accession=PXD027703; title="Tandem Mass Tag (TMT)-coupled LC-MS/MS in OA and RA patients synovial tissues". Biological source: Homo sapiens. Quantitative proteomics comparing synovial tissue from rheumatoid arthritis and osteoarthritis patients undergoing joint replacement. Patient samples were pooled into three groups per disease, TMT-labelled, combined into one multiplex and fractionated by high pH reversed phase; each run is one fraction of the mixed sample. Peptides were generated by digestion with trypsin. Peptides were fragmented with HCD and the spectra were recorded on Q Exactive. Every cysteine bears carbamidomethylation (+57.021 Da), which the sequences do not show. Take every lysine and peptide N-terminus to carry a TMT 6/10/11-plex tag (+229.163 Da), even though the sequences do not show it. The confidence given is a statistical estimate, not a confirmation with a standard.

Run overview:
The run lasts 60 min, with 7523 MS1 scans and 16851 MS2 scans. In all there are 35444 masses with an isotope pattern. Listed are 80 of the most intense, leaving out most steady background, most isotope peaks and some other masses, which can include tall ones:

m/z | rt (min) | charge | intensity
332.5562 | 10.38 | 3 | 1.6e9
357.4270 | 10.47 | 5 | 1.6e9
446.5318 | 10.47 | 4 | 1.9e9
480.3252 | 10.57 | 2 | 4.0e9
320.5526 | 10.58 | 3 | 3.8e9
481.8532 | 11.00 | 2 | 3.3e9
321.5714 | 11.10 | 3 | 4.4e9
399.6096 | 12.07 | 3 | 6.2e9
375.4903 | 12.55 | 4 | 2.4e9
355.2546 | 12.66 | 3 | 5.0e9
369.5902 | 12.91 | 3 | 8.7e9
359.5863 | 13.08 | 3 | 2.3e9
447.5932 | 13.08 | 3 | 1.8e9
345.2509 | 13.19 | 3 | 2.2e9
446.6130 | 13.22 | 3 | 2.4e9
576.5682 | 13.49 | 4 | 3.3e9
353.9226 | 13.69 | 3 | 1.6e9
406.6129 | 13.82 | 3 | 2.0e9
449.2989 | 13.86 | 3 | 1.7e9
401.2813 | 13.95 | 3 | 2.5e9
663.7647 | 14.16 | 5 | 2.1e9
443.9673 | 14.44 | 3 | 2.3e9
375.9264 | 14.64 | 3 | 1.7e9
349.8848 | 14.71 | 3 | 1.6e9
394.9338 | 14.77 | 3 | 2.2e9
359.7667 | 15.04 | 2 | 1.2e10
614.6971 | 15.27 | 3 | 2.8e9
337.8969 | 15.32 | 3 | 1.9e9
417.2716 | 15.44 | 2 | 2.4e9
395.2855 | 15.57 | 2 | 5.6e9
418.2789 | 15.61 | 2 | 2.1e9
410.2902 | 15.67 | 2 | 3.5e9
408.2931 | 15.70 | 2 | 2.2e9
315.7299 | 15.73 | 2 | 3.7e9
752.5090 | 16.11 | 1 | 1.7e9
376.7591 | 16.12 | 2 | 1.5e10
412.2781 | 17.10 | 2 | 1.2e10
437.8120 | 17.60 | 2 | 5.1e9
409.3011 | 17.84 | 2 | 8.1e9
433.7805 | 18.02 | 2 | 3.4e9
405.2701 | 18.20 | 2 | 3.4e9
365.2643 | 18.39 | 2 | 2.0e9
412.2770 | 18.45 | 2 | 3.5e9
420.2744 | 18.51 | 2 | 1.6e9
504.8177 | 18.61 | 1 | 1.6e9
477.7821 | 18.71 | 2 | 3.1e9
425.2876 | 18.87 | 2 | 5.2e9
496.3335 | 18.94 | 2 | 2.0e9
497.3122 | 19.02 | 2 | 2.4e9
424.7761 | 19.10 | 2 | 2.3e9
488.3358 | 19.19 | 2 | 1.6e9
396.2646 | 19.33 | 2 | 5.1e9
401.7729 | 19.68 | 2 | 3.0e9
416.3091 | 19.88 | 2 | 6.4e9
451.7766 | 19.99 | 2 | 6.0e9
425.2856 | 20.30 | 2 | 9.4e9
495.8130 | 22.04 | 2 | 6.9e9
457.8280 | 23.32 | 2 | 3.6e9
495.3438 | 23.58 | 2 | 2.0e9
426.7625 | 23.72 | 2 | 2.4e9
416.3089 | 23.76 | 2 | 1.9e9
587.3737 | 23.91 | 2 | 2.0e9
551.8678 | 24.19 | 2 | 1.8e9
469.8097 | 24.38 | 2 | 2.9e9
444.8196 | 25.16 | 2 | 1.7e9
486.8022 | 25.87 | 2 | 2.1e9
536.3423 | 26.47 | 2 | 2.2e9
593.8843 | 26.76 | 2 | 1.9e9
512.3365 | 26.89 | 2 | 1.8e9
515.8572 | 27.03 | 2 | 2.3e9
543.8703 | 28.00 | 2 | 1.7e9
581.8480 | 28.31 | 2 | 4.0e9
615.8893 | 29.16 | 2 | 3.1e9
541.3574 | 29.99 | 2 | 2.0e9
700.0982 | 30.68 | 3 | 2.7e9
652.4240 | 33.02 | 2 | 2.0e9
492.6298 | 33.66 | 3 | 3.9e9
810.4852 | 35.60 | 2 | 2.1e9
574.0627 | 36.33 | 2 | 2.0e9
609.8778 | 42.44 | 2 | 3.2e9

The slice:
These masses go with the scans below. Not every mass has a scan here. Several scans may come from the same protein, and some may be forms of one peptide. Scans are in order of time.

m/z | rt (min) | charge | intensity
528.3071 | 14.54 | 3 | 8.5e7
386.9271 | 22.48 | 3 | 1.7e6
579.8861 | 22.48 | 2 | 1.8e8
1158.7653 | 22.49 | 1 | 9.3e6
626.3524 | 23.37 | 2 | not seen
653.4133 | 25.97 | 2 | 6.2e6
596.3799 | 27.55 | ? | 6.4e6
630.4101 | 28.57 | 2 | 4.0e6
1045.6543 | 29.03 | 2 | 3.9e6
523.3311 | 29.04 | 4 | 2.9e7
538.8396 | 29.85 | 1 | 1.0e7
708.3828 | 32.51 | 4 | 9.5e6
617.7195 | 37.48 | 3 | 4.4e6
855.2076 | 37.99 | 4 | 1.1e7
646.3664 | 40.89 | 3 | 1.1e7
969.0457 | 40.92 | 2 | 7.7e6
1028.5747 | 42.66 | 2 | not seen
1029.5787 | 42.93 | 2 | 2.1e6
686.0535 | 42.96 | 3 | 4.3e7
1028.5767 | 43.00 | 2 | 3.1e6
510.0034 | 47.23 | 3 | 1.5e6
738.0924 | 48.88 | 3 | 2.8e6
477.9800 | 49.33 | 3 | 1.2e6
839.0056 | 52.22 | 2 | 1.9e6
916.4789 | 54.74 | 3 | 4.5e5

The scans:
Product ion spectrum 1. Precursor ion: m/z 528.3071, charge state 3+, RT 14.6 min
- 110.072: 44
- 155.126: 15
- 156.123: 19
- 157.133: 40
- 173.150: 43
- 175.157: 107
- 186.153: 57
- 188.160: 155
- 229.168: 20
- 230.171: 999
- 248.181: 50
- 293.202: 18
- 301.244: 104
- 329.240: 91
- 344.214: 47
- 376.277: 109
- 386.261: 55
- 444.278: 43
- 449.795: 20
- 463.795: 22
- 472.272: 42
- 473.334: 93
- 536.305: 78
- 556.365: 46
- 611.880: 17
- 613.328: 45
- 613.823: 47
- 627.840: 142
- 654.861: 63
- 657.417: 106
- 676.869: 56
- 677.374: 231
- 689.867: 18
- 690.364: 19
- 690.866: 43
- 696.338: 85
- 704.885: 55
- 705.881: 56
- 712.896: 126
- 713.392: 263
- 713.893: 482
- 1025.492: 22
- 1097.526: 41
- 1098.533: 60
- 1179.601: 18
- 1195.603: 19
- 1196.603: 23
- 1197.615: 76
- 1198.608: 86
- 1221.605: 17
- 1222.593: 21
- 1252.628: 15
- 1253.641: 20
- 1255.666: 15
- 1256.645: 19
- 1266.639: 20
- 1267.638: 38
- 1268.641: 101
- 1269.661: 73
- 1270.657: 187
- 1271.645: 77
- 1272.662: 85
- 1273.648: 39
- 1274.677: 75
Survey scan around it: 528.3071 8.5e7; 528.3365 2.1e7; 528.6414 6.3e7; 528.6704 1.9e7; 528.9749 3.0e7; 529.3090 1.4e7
First choice: unidentified

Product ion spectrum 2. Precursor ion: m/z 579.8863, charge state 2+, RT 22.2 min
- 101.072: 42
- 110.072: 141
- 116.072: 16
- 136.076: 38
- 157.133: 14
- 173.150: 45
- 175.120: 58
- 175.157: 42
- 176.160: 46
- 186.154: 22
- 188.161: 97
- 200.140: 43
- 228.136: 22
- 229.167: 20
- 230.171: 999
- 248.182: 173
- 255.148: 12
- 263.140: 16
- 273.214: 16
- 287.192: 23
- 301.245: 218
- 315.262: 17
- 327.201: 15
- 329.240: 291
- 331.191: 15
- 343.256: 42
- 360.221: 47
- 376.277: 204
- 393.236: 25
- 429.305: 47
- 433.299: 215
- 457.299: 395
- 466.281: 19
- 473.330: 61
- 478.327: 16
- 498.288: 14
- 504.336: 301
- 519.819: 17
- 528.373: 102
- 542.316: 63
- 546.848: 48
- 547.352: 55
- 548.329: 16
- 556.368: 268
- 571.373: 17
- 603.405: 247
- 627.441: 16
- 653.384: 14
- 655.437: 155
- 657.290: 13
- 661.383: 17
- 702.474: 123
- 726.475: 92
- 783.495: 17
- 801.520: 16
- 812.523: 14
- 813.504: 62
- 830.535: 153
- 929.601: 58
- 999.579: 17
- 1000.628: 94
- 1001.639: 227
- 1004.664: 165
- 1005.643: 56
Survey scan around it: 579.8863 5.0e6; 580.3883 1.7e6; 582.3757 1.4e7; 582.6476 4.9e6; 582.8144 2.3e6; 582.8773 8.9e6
First choice: VQVVAGK [99%]
Protein: Kininogen-1 (KNG1, P01042)
Fragment ions:
  230.171 intact tag
  457.299 b2
  504.336 y3
  329.240 b1
  556.368 b3
  603.405 y4
  301.245 a1
  433.299 y2
  376.277 y1
  655.437 b4
  830.535 y6
  702.474 y5
  528.373 a3
  726.475 b5
  813.504 y6-NH3
  429.305 a2
  200.140 QV-CO internal
  101.072 Q immonium
  228.136 QV internal
  783.495 b6
  571.373 precursor-NH3^2
  627.441 a4

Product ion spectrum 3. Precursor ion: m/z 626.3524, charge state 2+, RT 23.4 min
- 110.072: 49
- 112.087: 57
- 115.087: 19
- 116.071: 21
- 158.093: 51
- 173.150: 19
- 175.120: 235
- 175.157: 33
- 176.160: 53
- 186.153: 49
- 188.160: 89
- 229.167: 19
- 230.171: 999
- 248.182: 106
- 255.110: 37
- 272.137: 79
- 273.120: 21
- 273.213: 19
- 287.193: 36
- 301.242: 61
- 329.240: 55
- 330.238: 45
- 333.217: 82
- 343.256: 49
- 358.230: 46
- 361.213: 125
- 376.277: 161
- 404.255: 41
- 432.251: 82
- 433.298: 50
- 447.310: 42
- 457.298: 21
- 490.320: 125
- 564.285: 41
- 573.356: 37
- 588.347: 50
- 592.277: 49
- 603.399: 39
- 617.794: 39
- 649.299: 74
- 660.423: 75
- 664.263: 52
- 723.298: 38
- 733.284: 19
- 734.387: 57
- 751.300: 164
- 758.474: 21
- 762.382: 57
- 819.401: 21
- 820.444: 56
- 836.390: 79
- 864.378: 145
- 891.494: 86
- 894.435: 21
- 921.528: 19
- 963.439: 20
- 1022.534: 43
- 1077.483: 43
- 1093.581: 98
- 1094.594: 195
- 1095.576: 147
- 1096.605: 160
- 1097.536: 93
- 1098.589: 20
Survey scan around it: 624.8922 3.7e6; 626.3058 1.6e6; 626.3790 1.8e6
First choice: MACGLGGK [99%]
Protein: Importin-5 (IPO5, O00410)
Fragment ions:
  230.171 intact tag
  376.277 y1
  490.320 y3
  361.213 b1
  891.494 y7
  333.217 a1
  432.251 b2
  660.423 y5
  649.299 b4
  734.387 a5
  762.382 b5
  820.444 y6
  433.298 y2
  592.277 b3
  564.285 a3
  404.255 a2
  603.399 y4
  819.401 b6

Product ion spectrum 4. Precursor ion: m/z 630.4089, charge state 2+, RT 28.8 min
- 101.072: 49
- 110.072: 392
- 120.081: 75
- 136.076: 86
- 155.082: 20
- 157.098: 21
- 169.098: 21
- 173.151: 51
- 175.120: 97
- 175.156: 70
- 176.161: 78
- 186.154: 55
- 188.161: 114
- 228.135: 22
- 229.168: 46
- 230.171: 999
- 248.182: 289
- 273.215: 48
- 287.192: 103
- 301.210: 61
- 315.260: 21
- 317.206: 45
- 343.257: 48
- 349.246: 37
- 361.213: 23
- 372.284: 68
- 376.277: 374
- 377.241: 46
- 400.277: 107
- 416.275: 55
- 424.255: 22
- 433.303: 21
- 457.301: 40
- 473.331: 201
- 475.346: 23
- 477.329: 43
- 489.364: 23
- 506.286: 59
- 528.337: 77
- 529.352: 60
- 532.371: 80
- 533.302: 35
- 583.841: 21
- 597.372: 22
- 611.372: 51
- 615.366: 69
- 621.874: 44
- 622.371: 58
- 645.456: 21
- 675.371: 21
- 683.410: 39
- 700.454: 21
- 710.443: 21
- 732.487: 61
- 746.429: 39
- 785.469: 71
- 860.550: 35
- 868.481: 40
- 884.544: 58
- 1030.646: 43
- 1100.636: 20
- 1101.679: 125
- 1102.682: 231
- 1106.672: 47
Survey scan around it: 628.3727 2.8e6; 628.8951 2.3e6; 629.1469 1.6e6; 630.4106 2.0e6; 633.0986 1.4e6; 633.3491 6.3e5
First choice: GIQSLGVK [99%]
Protein: Protein mono-ADP-ribosyltransferase PARP4 (PARP4, Q9UKK3)
Fragment ions:
  230.171 intact tag
  376.277 y1
  400.277 b2
  287.192 b1
  532.371 y3
  528.337 b3
  785.469 b6
  615.366 b4
  372.284 a2
  732.487 y5
  884.544 b7
  101.072 Q immonium
  860.550 y6
  475.346 y2
  710.443 b5-H2O
  645.456 y4

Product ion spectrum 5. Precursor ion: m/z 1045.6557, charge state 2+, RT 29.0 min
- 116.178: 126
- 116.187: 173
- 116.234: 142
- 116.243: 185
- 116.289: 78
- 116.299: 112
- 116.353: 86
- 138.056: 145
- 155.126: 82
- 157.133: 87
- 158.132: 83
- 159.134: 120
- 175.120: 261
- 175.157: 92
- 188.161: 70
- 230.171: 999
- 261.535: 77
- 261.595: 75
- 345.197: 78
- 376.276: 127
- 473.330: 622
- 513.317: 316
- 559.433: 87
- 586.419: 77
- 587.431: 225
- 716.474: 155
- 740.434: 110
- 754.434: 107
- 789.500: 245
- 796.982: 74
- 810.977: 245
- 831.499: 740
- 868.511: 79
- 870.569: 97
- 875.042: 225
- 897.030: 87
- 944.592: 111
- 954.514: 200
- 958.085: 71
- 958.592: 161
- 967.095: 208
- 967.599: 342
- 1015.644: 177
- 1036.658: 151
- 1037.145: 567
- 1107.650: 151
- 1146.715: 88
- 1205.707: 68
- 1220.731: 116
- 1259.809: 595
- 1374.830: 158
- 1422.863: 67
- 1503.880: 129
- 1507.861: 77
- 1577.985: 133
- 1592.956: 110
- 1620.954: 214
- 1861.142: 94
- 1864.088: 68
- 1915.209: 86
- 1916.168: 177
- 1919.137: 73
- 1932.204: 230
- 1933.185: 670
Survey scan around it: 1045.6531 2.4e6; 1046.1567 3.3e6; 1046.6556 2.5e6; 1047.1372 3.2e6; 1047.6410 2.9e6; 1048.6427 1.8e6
First choice: KEDLYLKPIQR [99%]
Protein: Elongation factor 2 (EEF2, P13639)
Fragment ions:
  230.171 intact tag
  831.499 b3
  1259.809 y8
  1037.145 precursor-NH3^2
  513.317 y4
  175.120 y1
  789.500 b7^2
  587.431 b1
  958.592 b10^2
  1374.830 y9
  716.474 b2
  1036.658 precursor-H2O^2
  1107.650 b5
  1577.985 b7
  1503.880 y10
  1220.731 b6
  944.592 b4
  870.569 y5
  1146.715 y7
  559.433 a1

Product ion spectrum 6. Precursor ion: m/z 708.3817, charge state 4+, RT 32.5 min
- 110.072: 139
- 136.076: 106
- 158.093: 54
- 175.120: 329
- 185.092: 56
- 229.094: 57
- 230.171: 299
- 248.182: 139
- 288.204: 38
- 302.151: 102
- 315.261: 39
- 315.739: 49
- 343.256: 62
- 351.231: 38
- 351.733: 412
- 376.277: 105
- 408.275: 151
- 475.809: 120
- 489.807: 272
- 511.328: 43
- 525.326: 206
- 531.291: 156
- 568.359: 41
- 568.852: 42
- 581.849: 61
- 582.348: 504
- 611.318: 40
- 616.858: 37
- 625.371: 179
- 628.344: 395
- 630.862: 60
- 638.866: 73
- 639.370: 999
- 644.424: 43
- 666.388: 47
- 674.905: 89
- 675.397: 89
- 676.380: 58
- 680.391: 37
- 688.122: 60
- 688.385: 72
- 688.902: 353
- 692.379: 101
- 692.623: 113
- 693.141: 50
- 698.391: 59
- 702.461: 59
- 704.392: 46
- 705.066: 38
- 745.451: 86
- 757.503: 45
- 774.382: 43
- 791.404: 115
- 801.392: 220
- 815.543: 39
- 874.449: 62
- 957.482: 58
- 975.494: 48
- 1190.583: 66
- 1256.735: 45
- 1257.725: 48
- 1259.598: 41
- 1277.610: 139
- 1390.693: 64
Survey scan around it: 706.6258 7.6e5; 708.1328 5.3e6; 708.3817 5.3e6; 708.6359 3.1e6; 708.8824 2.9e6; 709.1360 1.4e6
First choice: KDLYANNVLSGGTTM[Oxidation]YPGIADR [99%]
Protein: Actin, aortic smooth muscle (ACTA2, P62736) (or a close relative)
Fragment ions:
  639.370 b7^2
  582.348 b6^2
  351.733 b2^2
  628.344 y6
  688.902 b8^2
  175.120 y1
  230.171 intact tag
  489.807 b4^2
  525.326 b5^2
  531.291 y5
  408.275 b3^2
  1277.610 y13-CH4SO
  791.404 y7
  136.076 Y immonium
  692.379 precursor-CH4SO^4
  745.451 b9^2
  1190.583 y12-CH4SO
  874.449 y8-CH4SO
  630.862 b7-NH3^2
  702.461 b2
  229.094 NN internal
  158.093 y1-NH3
  975.494 y9-CH4SO
  774.382 y7-NH3
  611.318 y6-NH3
  815.543 b3
  680.391 b8-NH3^2

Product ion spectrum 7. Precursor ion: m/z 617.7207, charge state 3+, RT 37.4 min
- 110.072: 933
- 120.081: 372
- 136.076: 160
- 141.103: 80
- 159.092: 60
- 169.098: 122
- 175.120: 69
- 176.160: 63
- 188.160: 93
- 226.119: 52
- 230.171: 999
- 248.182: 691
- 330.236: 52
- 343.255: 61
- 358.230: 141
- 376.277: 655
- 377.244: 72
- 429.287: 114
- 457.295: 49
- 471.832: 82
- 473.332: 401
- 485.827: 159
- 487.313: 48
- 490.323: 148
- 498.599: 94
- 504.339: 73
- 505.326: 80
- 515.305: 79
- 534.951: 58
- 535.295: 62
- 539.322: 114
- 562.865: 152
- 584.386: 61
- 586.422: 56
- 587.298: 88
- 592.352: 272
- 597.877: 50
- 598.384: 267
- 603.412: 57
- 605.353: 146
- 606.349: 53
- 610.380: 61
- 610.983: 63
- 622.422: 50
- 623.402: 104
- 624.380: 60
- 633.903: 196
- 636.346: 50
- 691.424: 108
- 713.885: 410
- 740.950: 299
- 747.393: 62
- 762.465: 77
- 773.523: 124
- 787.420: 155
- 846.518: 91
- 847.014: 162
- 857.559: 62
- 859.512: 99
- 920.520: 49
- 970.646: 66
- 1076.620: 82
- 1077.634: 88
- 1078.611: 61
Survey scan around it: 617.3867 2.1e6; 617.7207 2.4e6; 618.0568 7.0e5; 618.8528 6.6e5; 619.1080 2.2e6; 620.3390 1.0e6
First choice: FLDKDGLINK with an M+1 precursor [98%]
Protein: Cytochrome P450 1B1 (CYP1B1, Q16678)
Fragment ions:
  230.171 intact tag
  376.277 y1
  120.081 F immonium
  490.323 b2
  605.353 b3
  773.523 y5
  539.322 b5^2
  623.402 y7^2
  1077.634 b5
  377.244 b1
  624.380 b7^2
  603.412 y3

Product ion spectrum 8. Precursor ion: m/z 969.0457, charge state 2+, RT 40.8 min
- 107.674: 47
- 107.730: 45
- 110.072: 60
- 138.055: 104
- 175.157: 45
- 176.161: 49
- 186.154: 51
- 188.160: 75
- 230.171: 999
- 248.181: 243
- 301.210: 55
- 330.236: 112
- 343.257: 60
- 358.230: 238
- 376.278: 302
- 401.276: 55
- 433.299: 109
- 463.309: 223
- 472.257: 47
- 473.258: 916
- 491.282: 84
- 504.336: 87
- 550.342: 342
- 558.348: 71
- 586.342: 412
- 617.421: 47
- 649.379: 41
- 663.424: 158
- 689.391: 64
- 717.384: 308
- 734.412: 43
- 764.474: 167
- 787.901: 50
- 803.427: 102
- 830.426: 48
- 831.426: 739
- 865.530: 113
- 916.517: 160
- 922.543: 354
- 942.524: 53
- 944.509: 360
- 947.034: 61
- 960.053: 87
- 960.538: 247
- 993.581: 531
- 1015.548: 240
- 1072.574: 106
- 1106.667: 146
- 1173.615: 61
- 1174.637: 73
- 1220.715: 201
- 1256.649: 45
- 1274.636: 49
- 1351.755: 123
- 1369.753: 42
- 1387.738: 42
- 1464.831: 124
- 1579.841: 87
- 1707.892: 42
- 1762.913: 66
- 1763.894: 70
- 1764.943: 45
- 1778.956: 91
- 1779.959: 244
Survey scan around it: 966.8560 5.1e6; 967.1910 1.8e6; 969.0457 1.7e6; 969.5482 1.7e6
First choice: QDLMNIAGTTLSSK [99%]
Protein: T-complex protein 1 subunit beta (CCT2, P78371)
Fragment ions:
  230.171 intact tag
  473.258 b2
  831.426 b5
  993.581 y8
  586.342 b3
  944.509 b6
  922.543 y7
  550.342 y3
  717.384 b4
  376.278 y1
  960.538 precursor-NH3^2
  1015.548 b7
  358.230 b1
  463.309 y2
  1220.715 y10
  764.474 y5
  916.517 a6
  663.424 y4
  1106.667 y9
  1464.831 y12
  1351.755 y11
  865.530 y6
  330.236 a1
  1072.574 b8
  803.427 a5
  558.348 a3
  689.391 a4
  1173.615 b9
  472.257 LMNI internal
  1256.649 b10-H2O
  1369.753 b11-H2O
  1387.738 b11

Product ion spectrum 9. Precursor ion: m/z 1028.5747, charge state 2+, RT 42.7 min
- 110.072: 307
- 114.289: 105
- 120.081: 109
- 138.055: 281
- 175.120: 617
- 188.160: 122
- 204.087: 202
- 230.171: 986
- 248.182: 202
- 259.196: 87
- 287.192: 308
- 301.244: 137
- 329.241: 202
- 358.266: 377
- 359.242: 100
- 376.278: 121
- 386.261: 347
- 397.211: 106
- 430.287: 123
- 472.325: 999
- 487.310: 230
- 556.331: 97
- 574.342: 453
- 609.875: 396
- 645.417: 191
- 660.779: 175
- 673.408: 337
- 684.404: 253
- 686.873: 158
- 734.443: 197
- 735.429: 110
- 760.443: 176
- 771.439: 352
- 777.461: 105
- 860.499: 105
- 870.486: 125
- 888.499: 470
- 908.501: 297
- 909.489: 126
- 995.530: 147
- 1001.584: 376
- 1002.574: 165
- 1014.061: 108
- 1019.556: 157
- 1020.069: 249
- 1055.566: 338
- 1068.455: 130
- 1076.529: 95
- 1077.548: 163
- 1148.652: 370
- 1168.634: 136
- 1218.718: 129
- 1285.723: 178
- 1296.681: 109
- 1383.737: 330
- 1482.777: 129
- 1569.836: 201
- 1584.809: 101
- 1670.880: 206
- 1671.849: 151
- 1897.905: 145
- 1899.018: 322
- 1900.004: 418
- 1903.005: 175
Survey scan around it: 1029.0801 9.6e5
First choice: GVTSVSQIFHSPDLAIR [99%]
Protein: Plasma protease C1 inhibitor (SERPING1, P05155)
Fragment ions:
  472.325 y4
  230.171 intact tag
  175.120 y1
  888.499 b7
  574.342 b4
  358.266 a2
  1001.584 b8
  1148.652 b9
  771.439 y7
  386.261 b2
  1055.566 y9
  673.408 b5
  1383.737 y12
  287.192 b1
  110.072 H immonium
  908.501 y8
  684.404 y6
  1020.069 precursor-NH3^2
  487.310 b3
  1670.880 y15
  1569.836 y14
  645.417 a5
  1285.723 b10
  760.443 b6
  686.873 b11^2
  1019.556 precursor-H2O^2
  1168.634 y10
  870.486 b7-H2O
  120.081 F immonium
  397.211 PDLA internal
  860.499 a7
  1584.809 b13
  359.242 y3
  556.331 b4-H2O
  259.196 a1

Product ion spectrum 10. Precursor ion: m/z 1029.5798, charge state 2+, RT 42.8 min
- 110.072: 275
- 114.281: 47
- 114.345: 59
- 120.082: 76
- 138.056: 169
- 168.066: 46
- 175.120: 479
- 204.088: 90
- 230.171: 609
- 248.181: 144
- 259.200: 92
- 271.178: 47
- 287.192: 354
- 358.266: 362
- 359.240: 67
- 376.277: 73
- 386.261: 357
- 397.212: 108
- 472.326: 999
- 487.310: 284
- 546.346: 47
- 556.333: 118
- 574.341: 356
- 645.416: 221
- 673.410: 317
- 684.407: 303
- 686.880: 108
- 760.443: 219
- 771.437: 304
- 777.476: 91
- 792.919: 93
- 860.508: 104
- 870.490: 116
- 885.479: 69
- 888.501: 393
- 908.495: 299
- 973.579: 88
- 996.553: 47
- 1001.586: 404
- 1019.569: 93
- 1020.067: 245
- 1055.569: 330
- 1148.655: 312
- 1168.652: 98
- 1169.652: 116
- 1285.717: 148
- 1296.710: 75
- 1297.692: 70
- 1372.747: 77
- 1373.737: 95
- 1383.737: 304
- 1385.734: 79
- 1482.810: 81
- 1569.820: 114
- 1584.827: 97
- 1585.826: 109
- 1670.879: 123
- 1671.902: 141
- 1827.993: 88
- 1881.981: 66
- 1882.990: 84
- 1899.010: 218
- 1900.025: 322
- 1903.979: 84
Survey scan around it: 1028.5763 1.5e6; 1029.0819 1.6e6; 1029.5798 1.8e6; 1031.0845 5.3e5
First choice: GVTSVSQIFHSPDLAIR with an M+2 precursor [99%]
Protein: Plasma protease C1 inhibitor (SERPING1, P05155)
Fragment ions:
  472.326 y4
  230.171 intact tag
  175.120 y1
  1001.586 b8
  888.501 b7
  358.266 a2
  386.261 b2
  574.341 b4
  287.192 b1
  1055.569 y9
  673.410 b5
  1148.655 b9
  771.437 y7
  1383.737 y12
  684.407 y6
  908.495 y8
  487.310 b3
  110.072 H immonium
  1020.067 precursor-NH3^2
  645.416 a5
  760.443 b6
  1285.717 b10
  1670.879 y15
  556.333 b4-H2O
  1169.652 y10+i
  870.490 b7-H2O
  1585.826 b13+i
  397.212 PDLA internal
  686.880 b11^2
  860.508 a7
  1168.652 y10
  1584.827 b13
  792.919 b13^2
  1019.569 precursor-H2O^2
  259.200 a1
  1482.810 y13
  1372.747 b11
  120.082 F immonium
  1296.710 y11
  885.479 y16^2
  359.240 y3
  546.346 a4
  271.178 y2-NH3

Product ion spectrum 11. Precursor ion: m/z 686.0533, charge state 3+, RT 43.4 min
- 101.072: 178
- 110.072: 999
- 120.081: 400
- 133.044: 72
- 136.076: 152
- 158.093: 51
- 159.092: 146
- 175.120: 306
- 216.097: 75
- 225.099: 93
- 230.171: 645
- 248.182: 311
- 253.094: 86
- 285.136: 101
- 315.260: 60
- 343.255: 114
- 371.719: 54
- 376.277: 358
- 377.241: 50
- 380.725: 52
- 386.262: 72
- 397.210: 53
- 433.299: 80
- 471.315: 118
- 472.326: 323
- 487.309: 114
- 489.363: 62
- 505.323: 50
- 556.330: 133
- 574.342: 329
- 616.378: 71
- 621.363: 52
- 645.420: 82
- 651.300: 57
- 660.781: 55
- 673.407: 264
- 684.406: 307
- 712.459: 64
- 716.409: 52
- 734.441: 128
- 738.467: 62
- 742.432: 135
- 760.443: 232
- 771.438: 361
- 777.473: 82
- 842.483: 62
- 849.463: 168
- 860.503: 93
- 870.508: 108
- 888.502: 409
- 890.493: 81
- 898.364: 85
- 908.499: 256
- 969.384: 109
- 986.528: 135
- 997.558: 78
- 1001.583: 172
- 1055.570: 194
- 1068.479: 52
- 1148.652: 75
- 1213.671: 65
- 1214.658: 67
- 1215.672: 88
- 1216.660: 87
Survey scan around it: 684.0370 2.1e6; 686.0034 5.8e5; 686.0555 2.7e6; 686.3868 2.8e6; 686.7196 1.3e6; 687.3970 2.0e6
The same neutral mass as scan 9, at another charge. The peaks in common include scan 9's b8, b9, y1, y4, y6, y7, y8 and y9.
First choice: GVTSVSQIFHSPDLAIR [99%]
Protein: Plasma protease C1 inhibitor (SERPING1, P05155)
Fragment ions:
  110.072 H immonium
  230.171 intact tag
  888.502 b7
  120.081 F immonium
  771.438 y7
  574.342 b4
  472.326 y4
  684.406 y6
  175.120 y1
  673.407 b5
  908.499 y8
  760.443 b6
  1055.570 y9
  101.072 Q immonium
  1001.583 b8
  849.463 b14^2
  742.432 b6-H2O
  556.330 b4-H2O
  487.309 b3
  285.136 FH internal
  860.503 a7
  225.099 HS internal
  645.420 a5
  890.493 y8-H2O
  1148.652 b9
  216.097 SQ internal
  386.262 b2
  397.210 PDLA internal
  158.093 y1-NH3

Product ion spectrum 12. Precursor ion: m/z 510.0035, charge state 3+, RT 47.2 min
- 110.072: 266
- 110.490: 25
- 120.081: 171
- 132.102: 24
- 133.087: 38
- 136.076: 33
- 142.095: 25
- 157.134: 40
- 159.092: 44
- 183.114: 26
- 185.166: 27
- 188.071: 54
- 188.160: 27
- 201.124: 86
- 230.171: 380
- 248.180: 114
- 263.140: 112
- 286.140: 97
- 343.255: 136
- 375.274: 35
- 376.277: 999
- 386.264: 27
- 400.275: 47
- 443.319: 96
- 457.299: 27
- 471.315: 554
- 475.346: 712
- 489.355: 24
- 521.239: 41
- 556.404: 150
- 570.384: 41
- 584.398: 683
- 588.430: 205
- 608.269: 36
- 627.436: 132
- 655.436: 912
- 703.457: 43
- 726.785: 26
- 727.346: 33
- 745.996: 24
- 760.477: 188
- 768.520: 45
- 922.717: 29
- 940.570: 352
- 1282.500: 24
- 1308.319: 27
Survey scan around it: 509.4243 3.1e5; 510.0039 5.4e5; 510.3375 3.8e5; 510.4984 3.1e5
First choice: IGAIAIGDLVK [99%]
Protein: T-complex protein 1 subunit beta (CCT2, P78371)
Fragment ions:
  376.277 y1
  655.436 b5
  475.346 y2
  584.398 b4
  471.315 b3
  230.171 intact tag
  940.570 b8
  588.430 y3
  760.477 y5
  556.404 a4
  343.255 b1
  286.140 IGD internal
  443.319 a3
  400.275 b2
  768.520 b6
  703.457 y4

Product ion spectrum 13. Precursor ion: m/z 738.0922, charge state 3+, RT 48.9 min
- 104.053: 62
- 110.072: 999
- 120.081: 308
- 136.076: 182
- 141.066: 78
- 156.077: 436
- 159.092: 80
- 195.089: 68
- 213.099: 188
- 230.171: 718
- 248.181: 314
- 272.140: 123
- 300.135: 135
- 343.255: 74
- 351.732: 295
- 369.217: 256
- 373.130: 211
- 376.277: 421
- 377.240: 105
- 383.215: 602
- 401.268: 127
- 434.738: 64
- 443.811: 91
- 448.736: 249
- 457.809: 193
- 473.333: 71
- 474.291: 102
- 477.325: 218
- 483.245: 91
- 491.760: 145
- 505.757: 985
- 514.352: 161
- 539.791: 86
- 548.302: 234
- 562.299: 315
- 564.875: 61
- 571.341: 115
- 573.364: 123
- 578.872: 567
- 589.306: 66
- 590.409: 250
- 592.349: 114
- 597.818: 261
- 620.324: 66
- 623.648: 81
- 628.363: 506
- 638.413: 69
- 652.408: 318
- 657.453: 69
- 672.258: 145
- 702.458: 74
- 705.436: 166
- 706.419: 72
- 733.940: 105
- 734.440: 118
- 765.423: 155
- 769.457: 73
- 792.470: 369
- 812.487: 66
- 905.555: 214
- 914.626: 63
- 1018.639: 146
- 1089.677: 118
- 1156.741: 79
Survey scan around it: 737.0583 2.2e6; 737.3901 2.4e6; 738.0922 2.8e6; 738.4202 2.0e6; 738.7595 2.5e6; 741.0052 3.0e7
First choice: NGGLGHMNIALLSDLTK [99%]
Protein: Thioredoxin-dependent peroxide reductase, mitochondrial (PRDX3, P30048)
Fragment ions:
  110.072 H immonium
  505.757 b8^2
  230.171 intact tag
  383.215 b6^2
  628.363 b5
  376.277 y1
  792.470 y5
  562.299 b9^2
  597.818 b10^2
  590.409 y3
  448.736 b7^2
  477.325 y2
  905.555 y6
  705.436 y4
  765.423 b6
  1018.639 y7
  1089.677 y8
  571.341 b4
  195.089 GH internal
  589.306 b10-NH3^2
  104.053 M immonium

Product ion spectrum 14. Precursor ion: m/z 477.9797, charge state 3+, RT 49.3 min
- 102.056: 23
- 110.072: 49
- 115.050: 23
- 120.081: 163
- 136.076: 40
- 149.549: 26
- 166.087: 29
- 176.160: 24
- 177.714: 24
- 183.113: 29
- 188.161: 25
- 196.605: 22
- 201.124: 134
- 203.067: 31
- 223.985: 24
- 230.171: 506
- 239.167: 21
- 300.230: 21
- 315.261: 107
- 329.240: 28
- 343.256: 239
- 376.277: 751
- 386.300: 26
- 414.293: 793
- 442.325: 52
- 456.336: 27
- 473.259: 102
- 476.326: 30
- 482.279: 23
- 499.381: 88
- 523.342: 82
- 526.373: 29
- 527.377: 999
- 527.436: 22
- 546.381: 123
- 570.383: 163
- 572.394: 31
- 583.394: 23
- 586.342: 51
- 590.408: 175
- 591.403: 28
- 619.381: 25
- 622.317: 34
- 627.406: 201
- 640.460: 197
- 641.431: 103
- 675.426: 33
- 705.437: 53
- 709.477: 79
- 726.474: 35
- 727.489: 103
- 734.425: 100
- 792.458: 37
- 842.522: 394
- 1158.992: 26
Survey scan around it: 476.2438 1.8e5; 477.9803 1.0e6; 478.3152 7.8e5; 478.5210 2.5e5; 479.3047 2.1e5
Against scan 13, the neutral mass is about 780.34 Da lighter. The peaks in common include that scan's y1, y3 and y4.
First choice: IALLSDLTK [99%]
Protein: Thioredoxin-dependent peroxide reductase, mitochondrial (PRDX3, P30048)
Fragment ions:
  527.377 b3
  414.293 b2
  376.277 y1
  230.171 intact tag
  842.522 b6
  343.256 b1
  640.460 b4
  590.408 y3
  201.124 LS internal
  315.261 a1
  727.489 b5
  499.381 a3
  709.477 b5-H2O
  705.437 y4
  572.394 y3-H2O
  203.067 SD internal
  183.113 LS-H2O internal
  386.300 a2
  239.167 y2^2

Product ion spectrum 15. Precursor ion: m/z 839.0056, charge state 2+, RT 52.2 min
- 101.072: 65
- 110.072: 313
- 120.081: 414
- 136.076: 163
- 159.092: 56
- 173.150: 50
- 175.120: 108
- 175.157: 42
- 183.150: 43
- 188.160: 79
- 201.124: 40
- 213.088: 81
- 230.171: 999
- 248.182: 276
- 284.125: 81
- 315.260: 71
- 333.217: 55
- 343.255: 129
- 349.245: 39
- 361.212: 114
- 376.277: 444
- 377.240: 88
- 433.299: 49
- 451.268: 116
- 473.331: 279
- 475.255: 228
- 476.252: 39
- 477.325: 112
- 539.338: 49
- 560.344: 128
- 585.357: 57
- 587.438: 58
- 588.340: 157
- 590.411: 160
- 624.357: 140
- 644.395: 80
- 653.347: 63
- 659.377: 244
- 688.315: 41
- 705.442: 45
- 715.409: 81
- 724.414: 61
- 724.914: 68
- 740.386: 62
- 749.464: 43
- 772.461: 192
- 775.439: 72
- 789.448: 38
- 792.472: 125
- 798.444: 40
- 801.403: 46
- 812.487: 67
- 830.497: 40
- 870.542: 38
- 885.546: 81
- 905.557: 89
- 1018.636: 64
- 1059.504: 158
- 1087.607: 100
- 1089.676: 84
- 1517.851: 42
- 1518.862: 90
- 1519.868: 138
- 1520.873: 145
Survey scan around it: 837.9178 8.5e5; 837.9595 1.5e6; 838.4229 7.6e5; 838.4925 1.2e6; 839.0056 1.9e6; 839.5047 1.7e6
Relative to scan 14, this peptide measures about 245.08 Da heavier. Shared peaks include scan 14's y1, y3 and y4. Moved by the same mass: scan 14's b1 to 588.340 (b3 here), b2 to 659.377 (b4 here), b3 to 772.461 (b5 here), b4 to 885.546 (b6 here), b6 to 1087.607 (b8 here).
First choice: MNIALLSDLTK [99%]
Protein: Thioredoxin-dependent peroxide reductase, mitochondrial (PRDX3, P30048)
Fragment ions:
  230.171 intact tag
  376.277 y1
  659.377 b4
  475.255 b2
  772.461 b5
  590.411 y3
  588.340 b3
  560.344 a3
  792.472 y5
  361.212 b1
  477.325 y2
  1087.607 b8
  905.557 y6
  1089.676 y8
  885.546 b6
  775.439 y5-NH3
  1018.636 y7
  333.217 a1
  705.442 y4
  830.497 precursor-NH3^2

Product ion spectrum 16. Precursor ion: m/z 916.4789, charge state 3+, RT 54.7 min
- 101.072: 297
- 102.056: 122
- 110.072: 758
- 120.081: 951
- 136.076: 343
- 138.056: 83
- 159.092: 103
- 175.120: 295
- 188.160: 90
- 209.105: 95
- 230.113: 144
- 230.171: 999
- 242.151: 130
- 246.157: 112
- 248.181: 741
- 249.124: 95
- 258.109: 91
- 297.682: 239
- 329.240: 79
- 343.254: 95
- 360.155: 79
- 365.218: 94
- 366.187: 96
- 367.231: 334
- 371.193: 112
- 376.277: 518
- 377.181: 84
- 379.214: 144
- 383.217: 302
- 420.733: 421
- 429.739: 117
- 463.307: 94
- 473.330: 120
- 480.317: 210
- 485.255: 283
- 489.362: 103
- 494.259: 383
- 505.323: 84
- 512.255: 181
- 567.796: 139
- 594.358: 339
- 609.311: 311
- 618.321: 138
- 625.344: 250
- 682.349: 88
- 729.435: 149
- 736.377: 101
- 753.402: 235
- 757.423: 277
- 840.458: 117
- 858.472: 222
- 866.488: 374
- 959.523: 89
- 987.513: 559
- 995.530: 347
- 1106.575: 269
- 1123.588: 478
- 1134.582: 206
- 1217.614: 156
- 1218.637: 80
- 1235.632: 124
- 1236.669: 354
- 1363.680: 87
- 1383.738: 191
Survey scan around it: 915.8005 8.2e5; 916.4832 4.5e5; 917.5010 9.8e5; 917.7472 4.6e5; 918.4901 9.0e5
First choice: HLNYTEFTQFLQELQLEHAR with an M+1 precursor [99%]
Protein: Electrogenic aspartate/glutamate antiporter SLC25A12, mitochondrial (SLC25A12, O75746)
Fragment ions:
  230.171 intact tag
  120.081 F immonium
  110.072 H immonium
  987.513 b6
  1123.588 y9
  420.733 b5-H2O^2
  494.259 b6^2
  866.488 y7
  1236.669 y10
  995.530 y8
  136.076 Y immonium
  594.358 b3
  367.231 b1
  609.311 b8-H2O^2
  383.217 y3
  101.072 Q immonium
  175.120 y1
  485.255 b6-H2O^2
  757.423 b4
  625.344 y5
  297.682 b3^2
  753.402 y6
  858.472 b5
  480.317 b2
  1134.582 b7
  1383.738 y11
  512.255 y4
  1217.614 b8-H2O
  230.113 TQ internal
  379.214 b4^2
  567.796 b7^2
  618.321 b8^2
  242.151 LQ internal
  1235.632 b8
  102.056 E immonium
  429.739 b5^2
  840.458 b5-H2O
  246.157 y2
  371.193 LQE internal
  736.377 y6-NH3
  366.187 y3-NH3
  249.124 FT internal
  209.105 HA internal
  258.109 QE internal
  959.523 a6
  682.349 b9^2
  1363.680 b9
  377.181 FTQ internal

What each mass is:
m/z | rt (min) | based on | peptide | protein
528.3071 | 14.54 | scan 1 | unknown | -
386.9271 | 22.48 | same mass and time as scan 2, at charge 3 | VQVVAGK | KNG1
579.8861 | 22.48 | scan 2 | VQVVAGK | KNG1
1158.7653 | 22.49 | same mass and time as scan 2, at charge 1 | VQVVAGK | KNG1
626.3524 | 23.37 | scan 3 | MACGLGGK | IPO5
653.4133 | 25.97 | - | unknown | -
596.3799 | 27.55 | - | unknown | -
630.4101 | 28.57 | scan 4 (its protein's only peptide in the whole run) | GIQSLGVK | PARP4 (rests on one peptide)
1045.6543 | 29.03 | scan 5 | KEDLYLKPIQR | EEF2
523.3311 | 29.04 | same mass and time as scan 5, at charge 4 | KEDLYLKPIQR | EEF2
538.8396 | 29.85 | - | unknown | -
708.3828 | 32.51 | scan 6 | KDLYANNVLSGGTTM[Oxidation]YPGIADR | ACTA2 (or a close relative)
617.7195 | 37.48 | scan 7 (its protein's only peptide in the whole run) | FLDKDGLINK with an M+1 precursor | CYP1B1 (rests on one peptide)
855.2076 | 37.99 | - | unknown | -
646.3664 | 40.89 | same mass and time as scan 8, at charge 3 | QDLMNIAGTTLSSK | CCT2
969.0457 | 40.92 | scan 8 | QDLMNIAGTTLSSK | CCT2
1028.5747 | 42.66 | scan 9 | GVTSVSQIFHSPDLAIR | SERPING1
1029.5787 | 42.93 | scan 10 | GVTSVSQIFHSPDLAIR with an M+2 precursor | SERPING1
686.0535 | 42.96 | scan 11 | GVTSVSQIFHSPDLAIR | SERPING1
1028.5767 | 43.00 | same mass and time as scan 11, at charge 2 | GVTSVSQIFHSPDLAIR | SERPING1
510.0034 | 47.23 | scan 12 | IGAIAIGDLVK | CCT2
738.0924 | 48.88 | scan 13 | NGGLGHMNIALLSDLTK | PRDX3
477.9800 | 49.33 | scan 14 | IALLSDLTK | PRDX3
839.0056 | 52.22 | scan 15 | MNIALLSDLTK | PRDX3
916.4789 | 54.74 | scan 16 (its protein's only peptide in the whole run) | HLNYTEFTQFLQELQLEHAR with an M+1 precursor | SLC25A12 (rests on one peptide)

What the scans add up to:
- Scans 8 and 12: 2 peptides of T-complex protein 1 subunit beta (CCT2, P78371). These scans cover residues 30-40 and 157-170 of its 535 residues.
- Scans 13, 14 and 15: 3 peptides of Thioredoxin-dependent peroxide reductase, mitochondrial (PRDX3, P30048). These scans cover residues 150-166 of its 256 residues.